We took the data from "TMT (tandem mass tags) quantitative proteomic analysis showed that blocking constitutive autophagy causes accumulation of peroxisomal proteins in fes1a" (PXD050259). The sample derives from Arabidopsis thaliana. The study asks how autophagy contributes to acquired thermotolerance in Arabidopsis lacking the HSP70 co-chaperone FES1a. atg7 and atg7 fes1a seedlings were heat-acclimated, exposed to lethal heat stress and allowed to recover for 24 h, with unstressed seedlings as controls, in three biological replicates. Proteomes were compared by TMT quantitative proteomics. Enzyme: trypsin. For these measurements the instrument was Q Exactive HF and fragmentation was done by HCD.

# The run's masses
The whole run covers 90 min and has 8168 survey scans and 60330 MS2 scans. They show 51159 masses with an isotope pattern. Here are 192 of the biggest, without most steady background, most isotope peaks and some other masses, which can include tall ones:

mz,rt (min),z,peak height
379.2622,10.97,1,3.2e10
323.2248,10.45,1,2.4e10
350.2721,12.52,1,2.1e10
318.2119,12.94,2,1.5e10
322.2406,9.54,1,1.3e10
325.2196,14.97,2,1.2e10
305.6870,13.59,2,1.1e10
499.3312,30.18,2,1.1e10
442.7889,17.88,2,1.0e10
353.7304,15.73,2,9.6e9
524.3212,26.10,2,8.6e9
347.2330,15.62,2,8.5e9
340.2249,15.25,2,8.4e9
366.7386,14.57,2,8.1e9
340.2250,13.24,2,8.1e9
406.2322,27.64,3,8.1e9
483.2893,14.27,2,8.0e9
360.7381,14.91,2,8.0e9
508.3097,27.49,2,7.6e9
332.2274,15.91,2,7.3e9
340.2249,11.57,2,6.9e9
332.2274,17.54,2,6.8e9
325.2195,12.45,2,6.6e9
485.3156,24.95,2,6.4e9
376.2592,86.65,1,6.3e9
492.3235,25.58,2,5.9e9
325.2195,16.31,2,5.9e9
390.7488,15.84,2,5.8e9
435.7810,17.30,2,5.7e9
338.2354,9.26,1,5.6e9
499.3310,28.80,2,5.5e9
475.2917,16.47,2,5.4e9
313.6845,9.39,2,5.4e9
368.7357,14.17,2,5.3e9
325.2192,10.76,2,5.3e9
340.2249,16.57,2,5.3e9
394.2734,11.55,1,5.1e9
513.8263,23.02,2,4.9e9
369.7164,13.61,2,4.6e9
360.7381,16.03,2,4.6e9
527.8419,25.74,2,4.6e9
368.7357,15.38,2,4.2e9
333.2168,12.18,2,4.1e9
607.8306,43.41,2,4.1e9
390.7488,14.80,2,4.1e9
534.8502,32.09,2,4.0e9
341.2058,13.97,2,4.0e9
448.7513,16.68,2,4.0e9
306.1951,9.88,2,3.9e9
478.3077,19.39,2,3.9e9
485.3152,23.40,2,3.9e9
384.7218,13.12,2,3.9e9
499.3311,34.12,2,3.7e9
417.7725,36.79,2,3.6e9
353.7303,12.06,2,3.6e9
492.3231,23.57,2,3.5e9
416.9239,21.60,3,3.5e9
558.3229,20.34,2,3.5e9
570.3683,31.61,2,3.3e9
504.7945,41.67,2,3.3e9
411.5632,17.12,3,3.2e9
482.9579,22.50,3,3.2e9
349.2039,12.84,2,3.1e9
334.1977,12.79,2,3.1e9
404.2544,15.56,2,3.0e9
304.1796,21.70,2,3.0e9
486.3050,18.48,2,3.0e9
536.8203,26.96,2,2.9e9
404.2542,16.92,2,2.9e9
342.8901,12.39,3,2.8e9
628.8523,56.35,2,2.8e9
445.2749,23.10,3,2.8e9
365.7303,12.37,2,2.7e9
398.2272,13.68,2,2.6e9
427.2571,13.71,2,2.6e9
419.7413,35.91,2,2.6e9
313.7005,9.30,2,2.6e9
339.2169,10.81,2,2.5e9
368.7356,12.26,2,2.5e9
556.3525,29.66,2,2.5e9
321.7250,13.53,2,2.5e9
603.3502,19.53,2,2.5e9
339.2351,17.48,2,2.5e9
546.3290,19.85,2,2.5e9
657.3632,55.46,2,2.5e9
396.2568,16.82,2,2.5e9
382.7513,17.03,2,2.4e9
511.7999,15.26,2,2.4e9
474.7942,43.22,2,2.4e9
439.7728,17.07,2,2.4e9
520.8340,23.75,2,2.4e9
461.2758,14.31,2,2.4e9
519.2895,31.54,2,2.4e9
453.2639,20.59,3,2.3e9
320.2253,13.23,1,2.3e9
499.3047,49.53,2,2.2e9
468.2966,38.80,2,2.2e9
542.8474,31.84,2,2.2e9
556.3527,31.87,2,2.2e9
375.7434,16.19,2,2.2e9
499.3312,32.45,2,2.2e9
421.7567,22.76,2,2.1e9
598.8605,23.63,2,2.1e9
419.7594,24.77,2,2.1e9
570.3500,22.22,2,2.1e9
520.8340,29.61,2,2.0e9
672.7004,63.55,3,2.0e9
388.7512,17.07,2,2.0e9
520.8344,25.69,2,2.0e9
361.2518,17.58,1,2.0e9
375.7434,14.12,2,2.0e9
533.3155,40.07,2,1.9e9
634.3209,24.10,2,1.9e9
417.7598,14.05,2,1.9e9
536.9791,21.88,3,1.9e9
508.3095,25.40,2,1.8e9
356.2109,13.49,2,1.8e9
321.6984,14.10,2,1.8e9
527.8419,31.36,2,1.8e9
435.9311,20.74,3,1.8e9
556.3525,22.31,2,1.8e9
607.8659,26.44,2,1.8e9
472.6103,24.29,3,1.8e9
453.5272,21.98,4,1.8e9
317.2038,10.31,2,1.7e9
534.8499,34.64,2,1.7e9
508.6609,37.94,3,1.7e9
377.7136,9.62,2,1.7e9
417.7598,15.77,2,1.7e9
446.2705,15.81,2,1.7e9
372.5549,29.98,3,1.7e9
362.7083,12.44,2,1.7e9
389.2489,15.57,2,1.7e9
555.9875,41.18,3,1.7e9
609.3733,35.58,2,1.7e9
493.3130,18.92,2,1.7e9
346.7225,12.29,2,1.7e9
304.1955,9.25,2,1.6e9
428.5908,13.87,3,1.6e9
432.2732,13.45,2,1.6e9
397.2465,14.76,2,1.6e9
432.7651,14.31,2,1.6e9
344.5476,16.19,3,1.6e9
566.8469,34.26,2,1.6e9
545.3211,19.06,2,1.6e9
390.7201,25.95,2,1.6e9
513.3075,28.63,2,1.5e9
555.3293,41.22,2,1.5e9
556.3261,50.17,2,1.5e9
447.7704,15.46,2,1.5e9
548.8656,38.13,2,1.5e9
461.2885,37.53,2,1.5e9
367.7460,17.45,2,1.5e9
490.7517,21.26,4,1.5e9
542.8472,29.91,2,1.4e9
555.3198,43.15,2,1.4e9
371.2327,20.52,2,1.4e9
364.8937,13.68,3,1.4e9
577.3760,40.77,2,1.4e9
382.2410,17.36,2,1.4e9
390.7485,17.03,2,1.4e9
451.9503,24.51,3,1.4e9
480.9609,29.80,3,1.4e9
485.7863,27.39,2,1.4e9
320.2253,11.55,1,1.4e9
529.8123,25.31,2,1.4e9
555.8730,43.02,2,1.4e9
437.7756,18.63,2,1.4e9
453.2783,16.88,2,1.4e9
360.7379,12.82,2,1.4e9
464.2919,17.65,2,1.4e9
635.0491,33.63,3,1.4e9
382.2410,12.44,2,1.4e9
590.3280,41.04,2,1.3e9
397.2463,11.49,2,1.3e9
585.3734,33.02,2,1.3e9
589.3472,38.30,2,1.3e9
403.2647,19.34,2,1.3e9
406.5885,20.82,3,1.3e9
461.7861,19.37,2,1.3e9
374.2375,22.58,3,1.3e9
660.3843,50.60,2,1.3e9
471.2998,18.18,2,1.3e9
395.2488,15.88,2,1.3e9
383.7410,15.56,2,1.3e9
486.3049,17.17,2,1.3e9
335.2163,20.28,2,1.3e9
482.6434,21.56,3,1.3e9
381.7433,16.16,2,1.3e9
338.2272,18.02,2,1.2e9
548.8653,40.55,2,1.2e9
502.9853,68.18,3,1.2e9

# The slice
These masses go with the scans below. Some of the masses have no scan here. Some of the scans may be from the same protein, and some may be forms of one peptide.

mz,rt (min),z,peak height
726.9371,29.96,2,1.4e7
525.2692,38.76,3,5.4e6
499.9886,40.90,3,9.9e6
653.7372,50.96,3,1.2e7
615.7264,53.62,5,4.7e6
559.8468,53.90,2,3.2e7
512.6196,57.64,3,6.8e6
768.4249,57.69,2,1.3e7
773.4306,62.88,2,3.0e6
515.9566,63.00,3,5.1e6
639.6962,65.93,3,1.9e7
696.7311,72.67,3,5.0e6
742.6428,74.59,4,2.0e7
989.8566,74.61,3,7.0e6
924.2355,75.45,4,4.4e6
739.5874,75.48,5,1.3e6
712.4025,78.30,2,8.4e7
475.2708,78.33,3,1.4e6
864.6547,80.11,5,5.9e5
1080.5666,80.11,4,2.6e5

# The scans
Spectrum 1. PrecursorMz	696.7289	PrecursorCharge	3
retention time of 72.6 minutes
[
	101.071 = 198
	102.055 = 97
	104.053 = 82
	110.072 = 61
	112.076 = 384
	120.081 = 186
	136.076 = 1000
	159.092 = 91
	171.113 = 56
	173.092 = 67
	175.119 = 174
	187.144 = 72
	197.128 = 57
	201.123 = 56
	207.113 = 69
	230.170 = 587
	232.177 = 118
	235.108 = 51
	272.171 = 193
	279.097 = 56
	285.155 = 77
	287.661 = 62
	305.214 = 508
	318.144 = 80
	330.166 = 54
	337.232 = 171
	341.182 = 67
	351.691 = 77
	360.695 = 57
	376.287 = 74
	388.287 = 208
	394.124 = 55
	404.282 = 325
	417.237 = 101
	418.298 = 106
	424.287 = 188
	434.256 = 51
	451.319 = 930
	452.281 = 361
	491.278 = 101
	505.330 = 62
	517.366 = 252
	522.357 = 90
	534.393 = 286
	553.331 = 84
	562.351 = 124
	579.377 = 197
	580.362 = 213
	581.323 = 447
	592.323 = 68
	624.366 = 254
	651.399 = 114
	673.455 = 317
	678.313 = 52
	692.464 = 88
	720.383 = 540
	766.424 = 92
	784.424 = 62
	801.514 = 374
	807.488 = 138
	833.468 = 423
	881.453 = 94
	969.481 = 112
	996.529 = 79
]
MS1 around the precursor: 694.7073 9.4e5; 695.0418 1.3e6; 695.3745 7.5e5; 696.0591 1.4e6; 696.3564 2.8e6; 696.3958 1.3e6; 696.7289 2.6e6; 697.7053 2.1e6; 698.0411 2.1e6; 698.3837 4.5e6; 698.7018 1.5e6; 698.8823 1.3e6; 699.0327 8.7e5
Potential peptides:
#1 [+304.2071]-GETQLYATIDLQK[+304.2071], 90%
Ion assignments: 451.319 y1 | 579.377 y2 | 692.464 y3 | 807.488 y4 | 491.278 b2 | 592.323 b3 | 720.383 b4 | 833.468 b5 | 996.529 b6 | 562.351 y2-NH3 | 452.281 y5-NH3 2+ | 330.166 TID internal | 101.071 imm Q | 102.055 imm E | 136.076 imm Y | 305.214 intact tag

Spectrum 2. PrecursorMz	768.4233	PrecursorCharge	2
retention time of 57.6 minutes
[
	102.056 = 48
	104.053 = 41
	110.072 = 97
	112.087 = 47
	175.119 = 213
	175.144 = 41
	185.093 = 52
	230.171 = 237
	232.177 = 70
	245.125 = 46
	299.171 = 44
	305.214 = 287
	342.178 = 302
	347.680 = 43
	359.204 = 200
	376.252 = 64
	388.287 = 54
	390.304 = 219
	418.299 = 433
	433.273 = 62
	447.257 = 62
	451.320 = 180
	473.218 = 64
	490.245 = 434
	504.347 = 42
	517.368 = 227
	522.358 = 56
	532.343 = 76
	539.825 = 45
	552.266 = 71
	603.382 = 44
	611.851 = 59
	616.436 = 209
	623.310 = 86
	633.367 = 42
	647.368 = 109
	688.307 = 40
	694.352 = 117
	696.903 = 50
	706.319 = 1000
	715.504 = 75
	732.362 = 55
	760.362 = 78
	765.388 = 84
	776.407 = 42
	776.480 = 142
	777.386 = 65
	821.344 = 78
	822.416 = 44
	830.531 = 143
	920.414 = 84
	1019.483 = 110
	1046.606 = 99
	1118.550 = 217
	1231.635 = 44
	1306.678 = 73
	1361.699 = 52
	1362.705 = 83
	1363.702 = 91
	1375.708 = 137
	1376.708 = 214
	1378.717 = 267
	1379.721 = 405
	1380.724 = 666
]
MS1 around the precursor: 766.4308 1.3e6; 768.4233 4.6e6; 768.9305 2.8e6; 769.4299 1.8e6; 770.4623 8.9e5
Potential peptides:
#1 [+304.2071]-IVVVDSEMPSR, 99%
Ion assignments: 175.119 y1 | 359.204 y3 | 490.245 y4 | 706.319 y6 | 821.344 y7 | 920.414 y8 | 1019.483 y9 | 1118.550 y10 | 418.299 b1 | 517.368 b2 | 616.436 b3 | 715.504 b4 | 830.531 b5 | 1046.606 b7 | 245.125 y2-NH3 | 342.178 y3-NH3 | 473.218 y4-NH3 | 688.307 y6-H2O | 390.304 a1 | 185.093 PS internal | 102.056 imm E | 104.053 imm M | 112.087 imm R-NH3 | 305.214 intact tag

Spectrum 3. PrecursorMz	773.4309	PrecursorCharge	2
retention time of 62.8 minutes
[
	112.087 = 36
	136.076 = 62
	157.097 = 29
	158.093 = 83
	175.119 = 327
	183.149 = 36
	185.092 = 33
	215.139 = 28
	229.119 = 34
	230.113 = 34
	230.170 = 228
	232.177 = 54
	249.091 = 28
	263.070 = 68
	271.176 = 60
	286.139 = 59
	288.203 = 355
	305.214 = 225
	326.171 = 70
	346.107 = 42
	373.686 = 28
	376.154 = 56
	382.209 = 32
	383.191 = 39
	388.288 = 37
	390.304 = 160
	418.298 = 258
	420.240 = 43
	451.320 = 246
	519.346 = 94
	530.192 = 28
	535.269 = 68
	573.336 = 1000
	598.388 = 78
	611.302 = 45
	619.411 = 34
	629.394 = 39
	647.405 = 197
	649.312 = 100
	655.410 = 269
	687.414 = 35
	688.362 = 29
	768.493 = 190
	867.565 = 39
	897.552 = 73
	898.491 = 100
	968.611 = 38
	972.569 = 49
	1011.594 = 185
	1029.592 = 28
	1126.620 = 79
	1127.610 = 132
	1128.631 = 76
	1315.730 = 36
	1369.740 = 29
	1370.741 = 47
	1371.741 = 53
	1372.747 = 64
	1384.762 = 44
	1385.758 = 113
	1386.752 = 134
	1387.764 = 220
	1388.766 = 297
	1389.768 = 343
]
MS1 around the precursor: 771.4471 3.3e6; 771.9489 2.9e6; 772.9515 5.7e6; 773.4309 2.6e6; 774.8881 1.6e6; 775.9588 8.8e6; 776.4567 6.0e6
Potential peptides:
#1 [+304.2071]-DDNPIGATLIGR, 90%
Ion assignments: 175.119 y1 | 687.414 y7 | 897.552 y9 | 1011.594 y10 | 1126.620 y11 | 420.240 b1 | 535.269 b2 | 649.312 b3 | 1371.741 b11 | 158.093 y1-NH3 | 112.087 imm R-NH3 | 305.214 intact tag | 1372.747 b11 isotope
Likely co-fragmented peptide: [+304.2071]-ITQPLDGVEIR, charge 2, m/z 772.95; its peaks: 288.203 y2 | 519.346 b2 | 573.336 y5 | 647.405 b3 | 688.362 y6 | 972.569 b6 | 1029.592 b7 | 1127.610 y10

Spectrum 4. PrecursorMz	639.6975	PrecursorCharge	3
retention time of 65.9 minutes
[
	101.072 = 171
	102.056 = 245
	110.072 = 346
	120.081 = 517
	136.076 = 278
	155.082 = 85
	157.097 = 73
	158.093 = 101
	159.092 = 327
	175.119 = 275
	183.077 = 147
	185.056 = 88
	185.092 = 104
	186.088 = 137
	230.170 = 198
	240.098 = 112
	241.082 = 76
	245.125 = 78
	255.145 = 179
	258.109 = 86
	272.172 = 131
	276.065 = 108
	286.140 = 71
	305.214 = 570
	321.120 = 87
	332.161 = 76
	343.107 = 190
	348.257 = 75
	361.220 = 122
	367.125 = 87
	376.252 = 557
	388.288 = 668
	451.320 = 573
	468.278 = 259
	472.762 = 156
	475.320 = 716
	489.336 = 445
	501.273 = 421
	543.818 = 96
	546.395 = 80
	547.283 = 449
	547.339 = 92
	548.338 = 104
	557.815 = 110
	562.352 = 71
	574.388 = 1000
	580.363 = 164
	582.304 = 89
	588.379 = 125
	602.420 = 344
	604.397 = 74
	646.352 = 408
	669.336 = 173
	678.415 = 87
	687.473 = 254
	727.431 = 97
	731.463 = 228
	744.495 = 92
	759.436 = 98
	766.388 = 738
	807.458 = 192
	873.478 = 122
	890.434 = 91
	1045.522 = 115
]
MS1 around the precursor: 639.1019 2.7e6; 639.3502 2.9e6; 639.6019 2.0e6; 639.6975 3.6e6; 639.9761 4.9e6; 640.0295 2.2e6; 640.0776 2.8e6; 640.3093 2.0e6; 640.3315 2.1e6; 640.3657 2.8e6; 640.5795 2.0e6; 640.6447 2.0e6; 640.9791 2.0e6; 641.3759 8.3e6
Potential peptides:
#1 [+304.2071]-AVVIGQGDNLVGEVSR, 99%
Ion assignments: 175.119 y1 | 361.220 y3 | 547.283 y5 | 646.352 y6 | 759.436 y7 | 873.478 y8 | 1045.522 y10 | 376.252 b1 | 475.320 b2 | 574.388 b3 | 687.473 b4 | 744.495 b5 | 158.093 y1-NH3 | 245.125 y2-NH3 | 348.257 a1 | 546.395 a3 | 286.140 VGE internal | 101.072 imm Q | 102.056 imm E | 305.214 intact tag

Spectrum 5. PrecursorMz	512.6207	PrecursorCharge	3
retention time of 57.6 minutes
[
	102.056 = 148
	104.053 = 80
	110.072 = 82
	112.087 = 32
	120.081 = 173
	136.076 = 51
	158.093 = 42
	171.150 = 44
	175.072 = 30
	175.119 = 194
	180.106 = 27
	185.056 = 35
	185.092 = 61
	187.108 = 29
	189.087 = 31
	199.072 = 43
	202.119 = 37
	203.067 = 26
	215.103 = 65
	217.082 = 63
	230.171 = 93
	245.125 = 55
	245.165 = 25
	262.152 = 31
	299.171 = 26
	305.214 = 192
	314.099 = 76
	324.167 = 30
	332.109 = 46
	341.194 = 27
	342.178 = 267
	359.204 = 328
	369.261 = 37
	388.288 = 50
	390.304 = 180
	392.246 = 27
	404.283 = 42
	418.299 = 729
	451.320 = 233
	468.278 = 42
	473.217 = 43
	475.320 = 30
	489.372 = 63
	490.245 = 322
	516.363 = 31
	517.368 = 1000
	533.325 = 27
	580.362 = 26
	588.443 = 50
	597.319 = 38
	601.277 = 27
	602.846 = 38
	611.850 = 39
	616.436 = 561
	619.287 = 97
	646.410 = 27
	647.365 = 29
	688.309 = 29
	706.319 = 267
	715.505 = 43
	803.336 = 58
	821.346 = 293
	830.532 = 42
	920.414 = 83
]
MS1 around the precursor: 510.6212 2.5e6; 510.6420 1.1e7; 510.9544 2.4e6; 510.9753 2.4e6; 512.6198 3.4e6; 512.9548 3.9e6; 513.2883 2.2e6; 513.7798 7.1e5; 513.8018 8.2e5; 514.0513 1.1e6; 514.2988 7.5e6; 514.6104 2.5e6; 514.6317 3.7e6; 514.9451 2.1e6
The same neutral mass as scan 2, in a different charge state and at about the same time. Recurring here: that scan's b4, b5, y1, y3, y4, y6, y7 and y8.
Potential peptides:
#1 [+304.2071]-IVVVDSEMPSR, 99%
Ion assignments: 175.119 y1 | 262.152 y2 | 359.204 y3 | 180.106 y3 2+ | 490.245 y4 | 619.287 y5 | 706.319 y6 | 821.346 y7 | 920.414 y8 | 418.299 b1 | 517.368 b2 | 616.436 b3 | 715.505 b4 | 830.532 b5 | 158.093 y1-NH3 | 245.125 y2-NH3 | 341.194 y3-H2O | 342.178 y3-NH3 | 473.217 y4-NH3 | 601.277 y5-H2O | 688.309 y6-H2O | 803.336 y7-H2O | 390.304 a1 | 489.372 a2 | 588.443 a3 | 175.072 DS-CO internal | 185.056 DS-H2O internal | 185.092 PS internal | 187.108 VD-CO internal | 189.087 SE-CO internal | 199.072 SE-H2O internal | 203.067 DS internal | 215.103 VD internal | 217.082 SE internal | 314.099 DSE-H2O internal | 332.109 DSE internal | 102.056 imm E | 104.053 imm M | 112.087 imm R-NH3 | 305.214 intact tag

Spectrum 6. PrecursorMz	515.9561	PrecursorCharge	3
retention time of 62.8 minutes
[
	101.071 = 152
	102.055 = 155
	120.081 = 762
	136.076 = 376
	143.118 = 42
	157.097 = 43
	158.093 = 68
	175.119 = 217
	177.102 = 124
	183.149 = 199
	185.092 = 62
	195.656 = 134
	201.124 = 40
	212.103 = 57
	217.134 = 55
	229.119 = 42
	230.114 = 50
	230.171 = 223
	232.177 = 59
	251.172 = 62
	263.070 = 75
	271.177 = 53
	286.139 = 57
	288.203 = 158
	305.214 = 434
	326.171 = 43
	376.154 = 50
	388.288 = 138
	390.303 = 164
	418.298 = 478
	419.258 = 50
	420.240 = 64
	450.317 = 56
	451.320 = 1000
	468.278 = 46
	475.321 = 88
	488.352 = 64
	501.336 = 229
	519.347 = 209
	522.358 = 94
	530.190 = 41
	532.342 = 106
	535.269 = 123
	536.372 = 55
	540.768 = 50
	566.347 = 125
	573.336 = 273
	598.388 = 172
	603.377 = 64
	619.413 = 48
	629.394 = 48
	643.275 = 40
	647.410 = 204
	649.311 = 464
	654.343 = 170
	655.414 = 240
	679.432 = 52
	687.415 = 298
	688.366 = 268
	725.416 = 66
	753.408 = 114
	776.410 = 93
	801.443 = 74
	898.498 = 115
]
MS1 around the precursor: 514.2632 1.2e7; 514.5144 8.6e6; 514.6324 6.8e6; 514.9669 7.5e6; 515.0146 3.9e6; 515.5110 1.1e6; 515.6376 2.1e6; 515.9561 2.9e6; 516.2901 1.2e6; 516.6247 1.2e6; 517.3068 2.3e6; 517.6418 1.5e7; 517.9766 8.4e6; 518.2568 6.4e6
Same neutral mass as scan 3, at another charge and at about the same time. The peaks in common include that scan's b1, b2, b3, y1 and y7.
Potential peptides:
#1 [+304.2071]-DDNPIGATLIGR, 90%
Ion assignments: 175.119 y1 | 687.415 y7 | 420.240 b1 | 535.269 b2 | 649.311 b3 | 158.093 y1-NH3 | 271.177 y5-H2O 2+ | 305.214 intact tag

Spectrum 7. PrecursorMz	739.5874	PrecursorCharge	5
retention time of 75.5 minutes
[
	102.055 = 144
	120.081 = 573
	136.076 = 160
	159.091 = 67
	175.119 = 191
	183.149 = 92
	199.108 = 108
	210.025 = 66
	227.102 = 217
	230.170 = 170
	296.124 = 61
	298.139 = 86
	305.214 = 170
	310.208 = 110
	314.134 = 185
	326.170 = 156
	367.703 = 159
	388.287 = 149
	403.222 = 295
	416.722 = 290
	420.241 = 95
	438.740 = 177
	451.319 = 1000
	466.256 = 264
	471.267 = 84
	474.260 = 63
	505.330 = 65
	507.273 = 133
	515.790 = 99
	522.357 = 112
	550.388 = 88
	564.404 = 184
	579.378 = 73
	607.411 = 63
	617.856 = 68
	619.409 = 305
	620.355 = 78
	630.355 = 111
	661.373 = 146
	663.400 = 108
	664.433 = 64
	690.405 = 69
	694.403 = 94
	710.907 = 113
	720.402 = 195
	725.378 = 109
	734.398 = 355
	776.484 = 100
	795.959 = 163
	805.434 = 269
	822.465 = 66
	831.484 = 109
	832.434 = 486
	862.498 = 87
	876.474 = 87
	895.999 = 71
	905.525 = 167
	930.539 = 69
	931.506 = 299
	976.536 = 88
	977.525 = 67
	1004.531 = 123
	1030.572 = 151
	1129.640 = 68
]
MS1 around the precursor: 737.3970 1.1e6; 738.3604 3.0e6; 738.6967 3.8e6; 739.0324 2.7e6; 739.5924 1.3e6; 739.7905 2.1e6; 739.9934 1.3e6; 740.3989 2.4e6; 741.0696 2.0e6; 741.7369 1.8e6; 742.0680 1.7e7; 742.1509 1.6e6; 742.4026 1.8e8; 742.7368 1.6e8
Potential peptides:
#1 [+304.2071]-SIDGGAAAGFPESPEAAAEAGLVSGK[+304.2071]DNIIDR, 90%
Ion assignments: 175.119 y1 | 630.355 y5 | 617.856 y8 2+ | 661.373 y9 2+ | 710.907 y10 2+ | 795.959 y12 2+ | 831.484 y13 2+ | 895.999 y14 2+ | 505.330 b2 | 620.355 b3 | 734.398 b5 | 805.434 b6 | 876.474 b7 | 1004.531 b9 | 822.465 y13-H2O 2+ | 976.536 a9 | 296.124 PES-H2O internal | 298.139 PEA internal | 314.134 PES internal | 102.055 imm E | 120.081 imm F | 305.214 intact tag

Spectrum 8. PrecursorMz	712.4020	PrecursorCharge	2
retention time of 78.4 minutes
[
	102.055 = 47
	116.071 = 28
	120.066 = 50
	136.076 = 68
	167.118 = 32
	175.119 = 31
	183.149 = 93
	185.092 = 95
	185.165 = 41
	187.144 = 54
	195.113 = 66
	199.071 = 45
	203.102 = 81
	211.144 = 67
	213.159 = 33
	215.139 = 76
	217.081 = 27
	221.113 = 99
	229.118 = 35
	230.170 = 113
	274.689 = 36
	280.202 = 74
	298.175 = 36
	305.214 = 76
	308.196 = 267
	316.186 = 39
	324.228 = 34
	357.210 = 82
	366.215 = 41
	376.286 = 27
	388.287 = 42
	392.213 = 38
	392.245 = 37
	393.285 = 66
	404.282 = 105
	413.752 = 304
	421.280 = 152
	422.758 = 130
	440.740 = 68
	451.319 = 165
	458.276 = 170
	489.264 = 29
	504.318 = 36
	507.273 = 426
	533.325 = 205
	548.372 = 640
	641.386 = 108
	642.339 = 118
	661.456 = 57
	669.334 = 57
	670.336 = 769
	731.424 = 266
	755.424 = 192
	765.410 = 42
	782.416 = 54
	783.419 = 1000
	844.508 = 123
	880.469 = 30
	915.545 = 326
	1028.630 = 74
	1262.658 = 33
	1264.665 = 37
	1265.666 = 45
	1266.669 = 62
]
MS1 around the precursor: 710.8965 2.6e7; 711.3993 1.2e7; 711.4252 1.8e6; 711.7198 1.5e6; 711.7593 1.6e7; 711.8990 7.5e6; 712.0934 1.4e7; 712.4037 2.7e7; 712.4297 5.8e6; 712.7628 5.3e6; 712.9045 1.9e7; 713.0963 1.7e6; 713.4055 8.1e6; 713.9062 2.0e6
Potential peptides:
#1 [+304.2071]-SDYLPPILTT, 99%
Ion assignments: 120.066 y1 | 221.113 y2 | 641.386 y6 | 392.245 b1 | 507.273 b2 | 670.336 b3 | 783.419 b4 | 880.469 b5 | 102.055 y1-H2O | 203.102 y2-H2O | 316.186 y3-H2O | 489.264 b2-H2O | 765.410 b4-H2O | 642.339 a3 | 755.424 a4 | 308.196 LPP internal | 324.228 PIL internal | 421.280 LPPI internal | 136.076 imm Y | 305.214 intact tag
Likely co-fragmented peptide: [+304.2071]-VEPTLALVESELPK[+304.2071], charge 3, m/z 711.76; its peaks: 451.319 y1 | 533.325 b2 | 548.372 y2 | 661.456 y3 | 731.424 b4 | 844.508 b5 | 915.545 b6 | 1028.630 b7

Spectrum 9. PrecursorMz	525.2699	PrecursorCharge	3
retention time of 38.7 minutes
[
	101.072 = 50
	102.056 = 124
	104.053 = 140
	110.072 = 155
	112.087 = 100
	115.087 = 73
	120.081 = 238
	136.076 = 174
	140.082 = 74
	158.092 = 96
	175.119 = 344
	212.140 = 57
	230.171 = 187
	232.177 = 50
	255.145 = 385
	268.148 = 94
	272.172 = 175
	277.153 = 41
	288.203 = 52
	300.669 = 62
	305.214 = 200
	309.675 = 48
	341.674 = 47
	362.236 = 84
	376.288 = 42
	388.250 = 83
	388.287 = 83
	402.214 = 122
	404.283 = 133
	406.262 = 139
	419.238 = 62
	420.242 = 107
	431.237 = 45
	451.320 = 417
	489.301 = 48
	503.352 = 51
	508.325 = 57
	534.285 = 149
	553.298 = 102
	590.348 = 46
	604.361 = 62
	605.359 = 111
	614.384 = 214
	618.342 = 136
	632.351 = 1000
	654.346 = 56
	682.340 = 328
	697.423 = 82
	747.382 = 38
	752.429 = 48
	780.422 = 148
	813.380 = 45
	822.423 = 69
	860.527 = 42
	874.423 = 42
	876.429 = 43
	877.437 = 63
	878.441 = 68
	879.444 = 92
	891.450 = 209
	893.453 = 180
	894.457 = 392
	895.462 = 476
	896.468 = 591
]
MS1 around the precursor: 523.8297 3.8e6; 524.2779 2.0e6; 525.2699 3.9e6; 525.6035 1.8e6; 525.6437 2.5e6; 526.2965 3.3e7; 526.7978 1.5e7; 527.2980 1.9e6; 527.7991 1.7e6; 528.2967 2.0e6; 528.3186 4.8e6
Potential peptides:
#1 [+304.2071]-TM[+15.9949]EMM[+15.9949]YK[+304.2071], 95%
Ion assignments: 451.320 y1 | 614.384 y2 | 406.262 b1 | 553.298 b2 | 682.340 b3 | 813.380 b4 | 697.423 y3-CH4SO | 489.301 b2-CH4SO | 618.342 b3-CH4SO | 654.346 a3 | 102.056 imm E | 104.053 imm M | 136.076 imm Y | 305.214 intact tag

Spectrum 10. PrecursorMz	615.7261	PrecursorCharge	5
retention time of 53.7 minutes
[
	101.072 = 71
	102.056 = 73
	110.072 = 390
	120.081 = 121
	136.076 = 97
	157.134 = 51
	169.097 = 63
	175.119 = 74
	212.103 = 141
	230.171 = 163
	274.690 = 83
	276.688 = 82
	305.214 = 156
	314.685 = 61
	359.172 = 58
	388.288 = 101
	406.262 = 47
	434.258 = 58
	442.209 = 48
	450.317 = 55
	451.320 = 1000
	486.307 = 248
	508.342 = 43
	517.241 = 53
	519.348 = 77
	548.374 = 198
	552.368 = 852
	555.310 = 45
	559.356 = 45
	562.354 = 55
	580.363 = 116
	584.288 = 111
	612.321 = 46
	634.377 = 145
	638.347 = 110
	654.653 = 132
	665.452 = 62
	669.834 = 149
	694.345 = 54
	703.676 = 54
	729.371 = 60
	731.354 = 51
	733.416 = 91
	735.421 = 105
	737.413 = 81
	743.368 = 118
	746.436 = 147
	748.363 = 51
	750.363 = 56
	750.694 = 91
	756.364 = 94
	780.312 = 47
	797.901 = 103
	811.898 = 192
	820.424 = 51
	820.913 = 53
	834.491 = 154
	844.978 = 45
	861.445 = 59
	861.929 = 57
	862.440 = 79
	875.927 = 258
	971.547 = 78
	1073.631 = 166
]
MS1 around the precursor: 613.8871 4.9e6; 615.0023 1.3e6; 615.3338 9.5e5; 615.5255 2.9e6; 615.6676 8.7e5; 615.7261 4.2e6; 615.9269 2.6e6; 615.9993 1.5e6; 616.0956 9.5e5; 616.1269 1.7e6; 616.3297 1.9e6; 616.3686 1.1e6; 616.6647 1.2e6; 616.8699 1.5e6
Potential peptides:
#1 [+304.2071]-TLDTVHHDDFHQPNFTGAAITK[+304.2071] selected as M+1, 95%
#2 [+304.2071]-TLDTVHHDDFHQPN[+0.9840]FTGAAITK[+304.2071], 5%
The extra dalton could be deamidation or an isotope peak.
Ion assignments (first sequence): 451.320 y1 | 552.368 y2 | 276.688 y2 2+ | 665.452 y3 | 406.262 b1 | 519.348 b2 | 634.377 b3 | 735.421 b4 | 834.491 b5 | 971.547 b6 | 612.321 b8 2+ | 669.834 b9 2+ | 743.368 b10 2+ | 811.898 b11 2+ | 875.927 b12 2+ | 584.288 b12 3+ | 654.653 b14 3+ | 703.676 b15 3+ | 756.364 b17 3+ | 212.103 PN internal | 359.172 PNF internal | 517.241 PNFTG internal | 101.072 imm Q | 110.072 imm H | 120.081 imm F | 305.214 intact tag

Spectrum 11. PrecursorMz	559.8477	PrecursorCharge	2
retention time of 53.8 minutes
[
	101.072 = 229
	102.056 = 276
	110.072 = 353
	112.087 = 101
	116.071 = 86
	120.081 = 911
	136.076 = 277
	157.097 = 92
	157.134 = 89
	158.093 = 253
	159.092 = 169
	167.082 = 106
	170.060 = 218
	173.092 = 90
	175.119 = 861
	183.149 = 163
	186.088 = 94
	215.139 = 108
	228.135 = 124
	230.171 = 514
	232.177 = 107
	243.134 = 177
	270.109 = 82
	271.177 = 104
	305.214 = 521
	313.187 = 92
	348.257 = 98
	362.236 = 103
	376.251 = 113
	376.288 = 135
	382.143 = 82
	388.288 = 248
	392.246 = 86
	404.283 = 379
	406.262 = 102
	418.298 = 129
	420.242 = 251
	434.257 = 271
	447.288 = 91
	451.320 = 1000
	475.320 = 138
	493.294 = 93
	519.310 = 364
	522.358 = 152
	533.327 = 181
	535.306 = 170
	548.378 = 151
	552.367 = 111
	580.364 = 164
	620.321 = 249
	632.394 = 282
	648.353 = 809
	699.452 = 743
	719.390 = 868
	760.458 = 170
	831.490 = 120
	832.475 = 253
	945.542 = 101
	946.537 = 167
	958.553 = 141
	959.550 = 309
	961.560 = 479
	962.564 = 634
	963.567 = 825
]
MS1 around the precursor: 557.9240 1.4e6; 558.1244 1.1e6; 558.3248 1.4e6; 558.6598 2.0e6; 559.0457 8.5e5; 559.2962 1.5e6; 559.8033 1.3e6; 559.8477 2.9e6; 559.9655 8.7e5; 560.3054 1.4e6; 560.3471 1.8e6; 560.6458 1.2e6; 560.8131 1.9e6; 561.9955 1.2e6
Potential peptides:
#1 [+304.2071]-DVIQALR, 99%
Ion assignments: 175.119 y1 | 699.452 y6 | 420.242 b1 | 519.310 b2 | 632.394 b3 | 760.458 b4 | 831.490 b5 | 158.093 y1-NH3 | 271.177 y2-NH3 | 392.246 a1 | 101.072 imm Q | 112.087 imm R-NH3 | 305.214 intact tag

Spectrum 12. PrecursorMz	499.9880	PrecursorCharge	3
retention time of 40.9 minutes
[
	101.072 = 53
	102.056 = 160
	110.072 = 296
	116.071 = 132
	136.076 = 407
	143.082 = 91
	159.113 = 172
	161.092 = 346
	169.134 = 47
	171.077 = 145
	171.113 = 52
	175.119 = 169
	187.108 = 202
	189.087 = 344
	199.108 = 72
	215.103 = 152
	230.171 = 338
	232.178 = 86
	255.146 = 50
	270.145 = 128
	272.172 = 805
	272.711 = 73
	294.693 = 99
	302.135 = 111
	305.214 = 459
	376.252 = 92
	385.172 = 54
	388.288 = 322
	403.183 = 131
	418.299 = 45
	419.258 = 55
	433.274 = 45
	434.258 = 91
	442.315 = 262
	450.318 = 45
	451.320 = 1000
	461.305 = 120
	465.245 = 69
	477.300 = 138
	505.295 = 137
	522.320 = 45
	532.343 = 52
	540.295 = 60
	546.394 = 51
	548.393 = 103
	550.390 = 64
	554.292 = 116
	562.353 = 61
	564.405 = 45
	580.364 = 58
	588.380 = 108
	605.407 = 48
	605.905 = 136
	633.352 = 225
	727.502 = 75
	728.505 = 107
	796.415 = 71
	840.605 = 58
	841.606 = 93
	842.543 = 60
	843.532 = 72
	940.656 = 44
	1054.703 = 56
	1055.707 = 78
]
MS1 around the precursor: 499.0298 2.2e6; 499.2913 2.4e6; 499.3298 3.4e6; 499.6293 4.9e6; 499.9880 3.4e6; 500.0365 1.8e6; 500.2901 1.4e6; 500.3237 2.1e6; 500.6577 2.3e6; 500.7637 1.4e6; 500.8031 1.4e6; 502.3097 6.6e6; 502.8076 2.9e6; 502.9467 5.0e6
Potential peptides:
#1 TSVDVLK[+304.2071]K[+304.2071], 99%
Ion assignments: 451.320 y1 | 442.315 y2 2+ | 548.393 y4 2+ | 605.905 y5 2+ | 189.087 b2 | 403.183 b4 | 171.077 b2-H2O | 270.145 b3-H2O | 385.172 b4-H2O | 161.092 a2 | 302.135 SVD internal | 305.214 intact tag

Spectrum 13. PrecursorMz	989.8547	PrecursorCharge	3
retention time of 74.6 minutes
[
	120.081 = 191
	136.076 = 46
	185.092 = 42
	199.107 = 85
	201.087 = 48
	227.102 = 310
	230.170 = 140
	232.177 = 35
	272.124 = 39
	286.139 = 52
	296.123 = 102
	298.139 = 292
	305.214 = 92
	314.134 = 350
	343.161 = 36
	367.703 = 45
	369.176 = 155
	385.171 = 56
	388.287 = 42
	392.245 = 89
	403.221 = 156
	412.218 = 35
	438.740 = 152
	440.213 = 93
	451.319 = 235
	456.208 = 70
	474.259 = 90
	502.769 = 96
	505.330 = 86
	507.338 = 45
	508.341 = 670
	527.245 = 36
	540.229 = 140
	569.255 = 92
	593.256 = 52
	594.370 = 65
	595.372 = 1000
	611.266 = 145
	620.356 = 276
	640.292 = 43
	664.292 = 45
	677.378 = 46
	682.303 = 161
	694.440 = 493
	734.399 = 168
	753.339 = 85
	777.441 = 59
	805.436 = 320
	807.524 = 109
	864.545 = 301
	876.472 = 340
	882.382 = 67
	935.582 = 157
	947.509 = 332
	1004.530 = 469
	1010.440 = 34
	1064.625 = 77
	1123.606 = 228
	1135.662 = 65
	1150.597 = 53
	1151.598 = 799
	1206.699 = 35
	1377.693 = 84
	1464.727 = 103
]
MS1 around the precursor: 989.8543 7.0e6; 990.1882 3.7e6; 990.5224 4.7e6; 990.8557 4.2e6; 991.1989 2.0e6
Relative to scan 7, the neutral mass is about 726.36 Da lighter. Shared peaks include scan 7's b2, b3, b5, b6, b7 and b9.
Potential peptides:
#1 [+304.2071]-SIDGGAAAGFPESPEAAAEAGLVSGK[+304.2071], 99%
Ion assignments: 451.319 y1 | 508.341 y2 | 595.372 y3 | 694.440 y4 | 807.524 y5 | 864.545 y6 | 935.582 y7 | 1064.625 y8 | 1135.662 y9 | 1206.699 y10 | 392.245 b1 | 505.330 b2 | 620.356 b3 | 677.378 b4 | 734.399 b5 | 805.436 b6 | 876.472 b7 | 947.509 b8 | 1004.530 b9 | 1151.598 b10 | 1377.693 b12 | 1464.727 b13 | 777.441 a6 | 1123.606 a10 | 185.092 SP internal | 199.107 PE-CO internal | 201.087 EA internal | 227.102 PE internal | 272.124 EAA internal | 286.139 IDG internal | 296.123 PES-H2O internal | 298.139 PEA internal | 314.134 PES internal | 343.161 IDGG internal | 369.176 PEAA internal | 385.171 SPEA internal | 440.213 PEAAA internal | 540.229 PESPE internal | 569.255 PEAAAE internal | 611.266 PESPEA internal | 120.081 imm F | 305.214 intact tag

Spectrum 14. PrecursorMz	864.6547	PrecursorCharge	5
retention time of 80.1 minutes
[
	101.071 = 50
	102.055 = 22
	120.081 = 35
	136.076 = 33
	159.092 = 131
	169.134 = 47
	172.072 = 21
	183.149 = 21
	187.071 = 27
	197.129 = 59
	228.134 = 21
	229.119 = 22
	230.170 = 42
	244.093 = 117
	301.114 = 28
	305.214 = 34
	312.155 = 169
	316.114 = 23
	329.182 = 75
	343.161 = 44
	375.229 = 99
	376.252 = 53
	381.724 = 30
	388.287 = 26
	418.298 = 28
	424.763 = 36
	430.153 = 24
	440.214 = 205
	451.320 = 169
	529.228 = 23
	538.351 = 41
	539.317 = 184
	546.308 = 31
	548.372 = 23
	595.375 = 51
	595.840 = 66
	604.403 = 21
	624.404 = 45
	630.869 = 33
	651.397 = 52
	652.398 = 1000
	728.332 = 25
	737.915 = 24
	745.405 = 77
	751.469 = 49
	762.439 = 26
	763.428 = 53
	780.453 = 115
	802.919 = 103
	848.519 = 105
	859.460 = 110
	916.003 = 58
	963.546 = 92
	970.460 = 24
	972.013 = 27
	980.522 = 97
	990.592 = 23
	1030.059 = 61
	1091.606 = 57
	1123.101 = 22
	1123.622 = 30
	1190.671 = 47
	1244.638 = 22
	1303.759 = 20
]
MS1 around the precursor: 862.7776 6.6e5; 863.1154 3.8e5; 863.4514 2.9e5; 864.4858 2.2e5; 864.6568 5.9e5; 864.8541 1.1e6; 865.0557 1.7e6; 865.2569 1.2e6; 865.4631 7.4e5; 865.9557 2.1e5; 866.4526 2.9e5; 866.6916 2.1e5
Potential peptides:
#1 [+304.2071]-AYIPVDQVINGEEVDQWVEILDNDRNPIQGGSK[+304.2071], 99%
Ion assignments: 451.320 y1 | 538.351 y2 | 595.375 y3 | 780.453 y5 | 990.592 y7 | 630.869 y9 2+ | 745.405 y11 2+ | 802.919 y12 2+ | 859.460 y13 2+ | 916.003 y14 2+ | 980.522 y15 2+ | 1030.059 y16 2+ | 1123.101 y17 2+ | 1244.638 y19 2+ | 376.252 b1 | 539.317 b2 | 652.398 b3 | 848.519 b5 | 963.546 b6 | 1091.606 b7 | 1190.671 b8 | 1303.759 b9 | 762.439 y5-H2O | 763.428 y5-NH3 | 381.724 y5-H2O 2+ | 972.013 y15-NH3 2+ | 624.404 a3 | 169.134 PV-CO internal | 172.072 NG internal | 187.071 GE internal | 197.129 PV internal | 228.134 QV internal | 229.119 EV internal | 244.093 DQ internal | 301.114 NGE internal | 312.155 PVD internal | 316.114 GEE internal | 343.161 VDQ internal | 430.153 NGEE internal | 440.214 PVDQ internal | 101.071 imm Q | 102.055 imm E | 136.076 imm Y | 159.092 imm W | 305.214 intact tag

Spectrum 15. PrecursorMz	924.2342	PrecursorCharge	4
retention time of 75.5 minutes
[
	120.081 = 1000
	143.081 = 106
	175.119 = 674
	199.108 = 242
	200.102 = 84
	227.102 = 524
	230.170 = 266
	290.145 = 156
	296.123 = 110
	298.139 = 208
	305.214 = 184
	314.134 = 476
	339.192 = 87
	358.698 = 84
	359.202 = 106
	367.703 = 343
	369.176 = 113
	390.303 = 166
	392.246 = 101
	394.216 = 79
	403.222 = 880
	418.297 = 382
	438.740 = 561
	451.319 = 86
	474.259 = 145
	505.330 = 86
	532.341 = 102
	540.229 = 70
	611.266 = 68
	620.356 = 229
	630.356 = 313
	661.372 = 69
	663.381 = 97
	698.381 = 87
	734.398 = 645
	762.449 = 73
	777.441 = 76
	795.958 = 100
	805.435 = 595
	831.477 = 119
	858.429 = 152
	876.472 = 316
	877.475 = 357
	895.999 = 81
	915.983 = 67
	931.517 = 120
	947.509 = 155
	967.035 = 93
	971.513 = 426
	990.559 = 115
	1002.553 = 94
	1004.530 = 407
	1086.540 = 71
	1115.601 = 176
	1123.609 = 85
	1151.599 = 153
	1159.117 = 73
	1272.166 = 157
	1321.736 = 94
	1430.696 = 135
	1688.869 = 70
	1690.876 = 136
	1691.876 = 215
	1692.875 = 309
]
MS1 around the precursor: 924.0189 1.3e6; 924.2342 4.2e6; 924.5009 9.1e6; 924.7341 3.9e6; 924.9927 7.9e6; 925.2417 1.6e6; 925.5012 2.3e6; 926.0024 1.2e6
Same neutral mass as scan 7, in a different charge state and at about the same time. Shared peaks include scan 7's b7, b9, y1, y5, y9 2+, y12 2+, y13 2+ and y14 2+.
Potential peptides:
#1 [+304.2071]-SIDGGAAAGFPESPEAAAEAGLVSGK[+304.2071]DNIIDR, 99%
Ion assignments: 175.119 y1 | 290.145 y2 | 630.356 y5 | 1321.736 y9 | 661.372 y9 2+ | 795.958 y12 2+ | 831.477 y13 2+ | 895.999 y14 2+ | 931.517 y15 2+ | 967.035 y16 2+ | 1002.553 y17 2+ | 1115.601 y19 2+ | 1159.117 y20 2+ | 1272.166 y22 2+ | 392.246 b1 | 505.330 b2 | 620.356 b3 | 734.398 b5 | 805.435 b6 | 876.472 b7 | 947.509 b8 | 1004.530 b9 | 1151.599 b10 | 777.441 a6 | 1123.609 a10 | 143.081 AA internal | 199.108 PE-CO internal | 200.102 GAA internal | 227.102 PE internal | 296.123 PES-H2O internal | 298.139 PEA internal | 314.134 PES internal | 369.176 PEAA internal | 540.229 PESPE internal | 611.266 PESPEA internal | 120.081 imm F | 305.214 intact tag

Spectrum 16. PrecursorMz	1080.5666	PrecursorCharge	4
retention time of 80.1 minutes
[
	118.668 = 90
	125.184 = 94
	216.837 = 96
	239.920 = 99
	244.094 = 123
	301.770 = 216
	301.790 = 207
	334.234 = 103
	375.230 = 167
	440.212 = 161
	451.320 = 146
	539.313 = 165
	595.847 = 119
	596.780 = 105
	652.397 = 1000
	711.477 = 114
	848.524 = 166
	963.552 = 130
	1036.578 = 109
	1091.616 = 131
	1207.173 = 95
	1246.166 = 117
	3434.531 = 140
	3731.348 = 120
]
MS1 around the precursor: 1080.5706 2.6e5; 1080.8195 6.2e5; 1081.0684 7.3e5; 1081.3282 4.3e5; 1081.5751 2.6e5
Same neutral mass as scan 14, in a different charge state and at about the same time. Recurring here: that scan's b2, b3, b5, b6, b7 and y1.
Potential peptides:
#1 [+304.2071]-AYIPVDQVINGEEVDQWVEILDNDRNPIQGGSK[+304.2071], 60%
Ion assignments: 451.320 y1 | 539.313 b2 | 652.397 b3 | 848.524 b5 | 963.552 b6 | 1091.616 b7 | 244.094 DQ internal | 440.212 PVDQ internal

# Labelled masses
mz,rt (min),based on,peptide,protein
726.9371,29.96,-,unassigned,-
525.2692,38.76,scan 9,[+304.2071]-TM[+15.9949]EMM[+15.9949]YK[+304.2071],PLDALPHA1 (or a close relative)
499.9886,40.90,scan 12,TSVDVLK[+304.2071]K[+304.2071],PLDALPHA1
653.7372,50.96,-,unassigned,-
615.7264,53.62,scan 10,[+304.2071]-TLDTVHHDDFHQPNFTGAAITK[+304.2071] selected as M+1,PLDALPHA1
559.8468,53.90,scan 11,[+304.2071]-DVIQALR,PLDALPHA1
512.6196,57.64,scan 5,[+304.2071]-IVVVDSEMPSR,PLDALPHA1
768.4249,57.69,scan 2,[+304.2071]-IVVVDSEMPSR,PLDALPHA1
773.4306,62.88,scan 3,[+304.2071]-DDNPIGATLIGR,PLDALPHA1
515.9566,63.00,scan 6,[+304.2071]-DDNPIGATLIGR,PLDALPHA1
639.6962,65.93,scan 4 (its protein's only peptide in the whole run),[+304.2071]-AVVIGQGDNLVGEVSR,ROQH (rests on one peptide)
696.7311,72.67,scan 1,[+304.2071]-GETQLYATIDLQK[+304.2071],PLDALPHA1
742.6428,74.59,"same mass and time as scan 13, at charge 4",[+304.2071]-SIDGGAAAGFPESPEAAAEAGLVSGK[+304.2071],PLDALPHA1
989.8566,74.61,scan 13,[+304.2071]-SIDGGAAAGFPESPEAAAEAGLVSGK[+304.2071],PLDALPHA1
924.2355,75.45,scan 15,[+304.2071]-SIDGGAAAGFPESPEAAAEAGLVSGK[+304.2071]DNIIDR,PLDALPHA1
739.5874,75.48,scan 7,[+304.2071]-SIDGGAAAGFPESPEAAAEAGLVSGK[+304.2071]DNIIDR,PLDALPHA1
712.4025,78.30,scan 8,[+304.2071]-SDYLPPILTT,PLDALPHA1
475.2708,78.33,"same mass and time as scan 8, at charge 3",[+304.2071]-SDYLPPILTT,PLDALPHA1
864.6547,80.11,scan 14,[+304.2071]-AYIPVDQVINGEEVDQWVEILDNDRNPIQGGSK[+304.2071],PLDALPHA1
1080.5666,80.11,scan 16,[+304.2071]-AYIPVDQVINGEEVDQWVEILDNDRNPIQGGSK[+304.2071] (uncertain),"PLDALPHA1, if the peptide is right"

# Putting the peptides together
- Scans 1, 2, 3, 5, 6, 7, 8, 9, 10, 11, 12, 13, 14 and 15: 11 peptides of Phospholipase D alpha 1 (PLDALPHA1, Q38882). These scans cover residues 46-58, 97-141, 277-284, 335-345, 377-398, 469-500, 594-607 and 801-810 of its 810 residues. 1 of the peptides could also come from a close relative. Scan 16 may belong here too.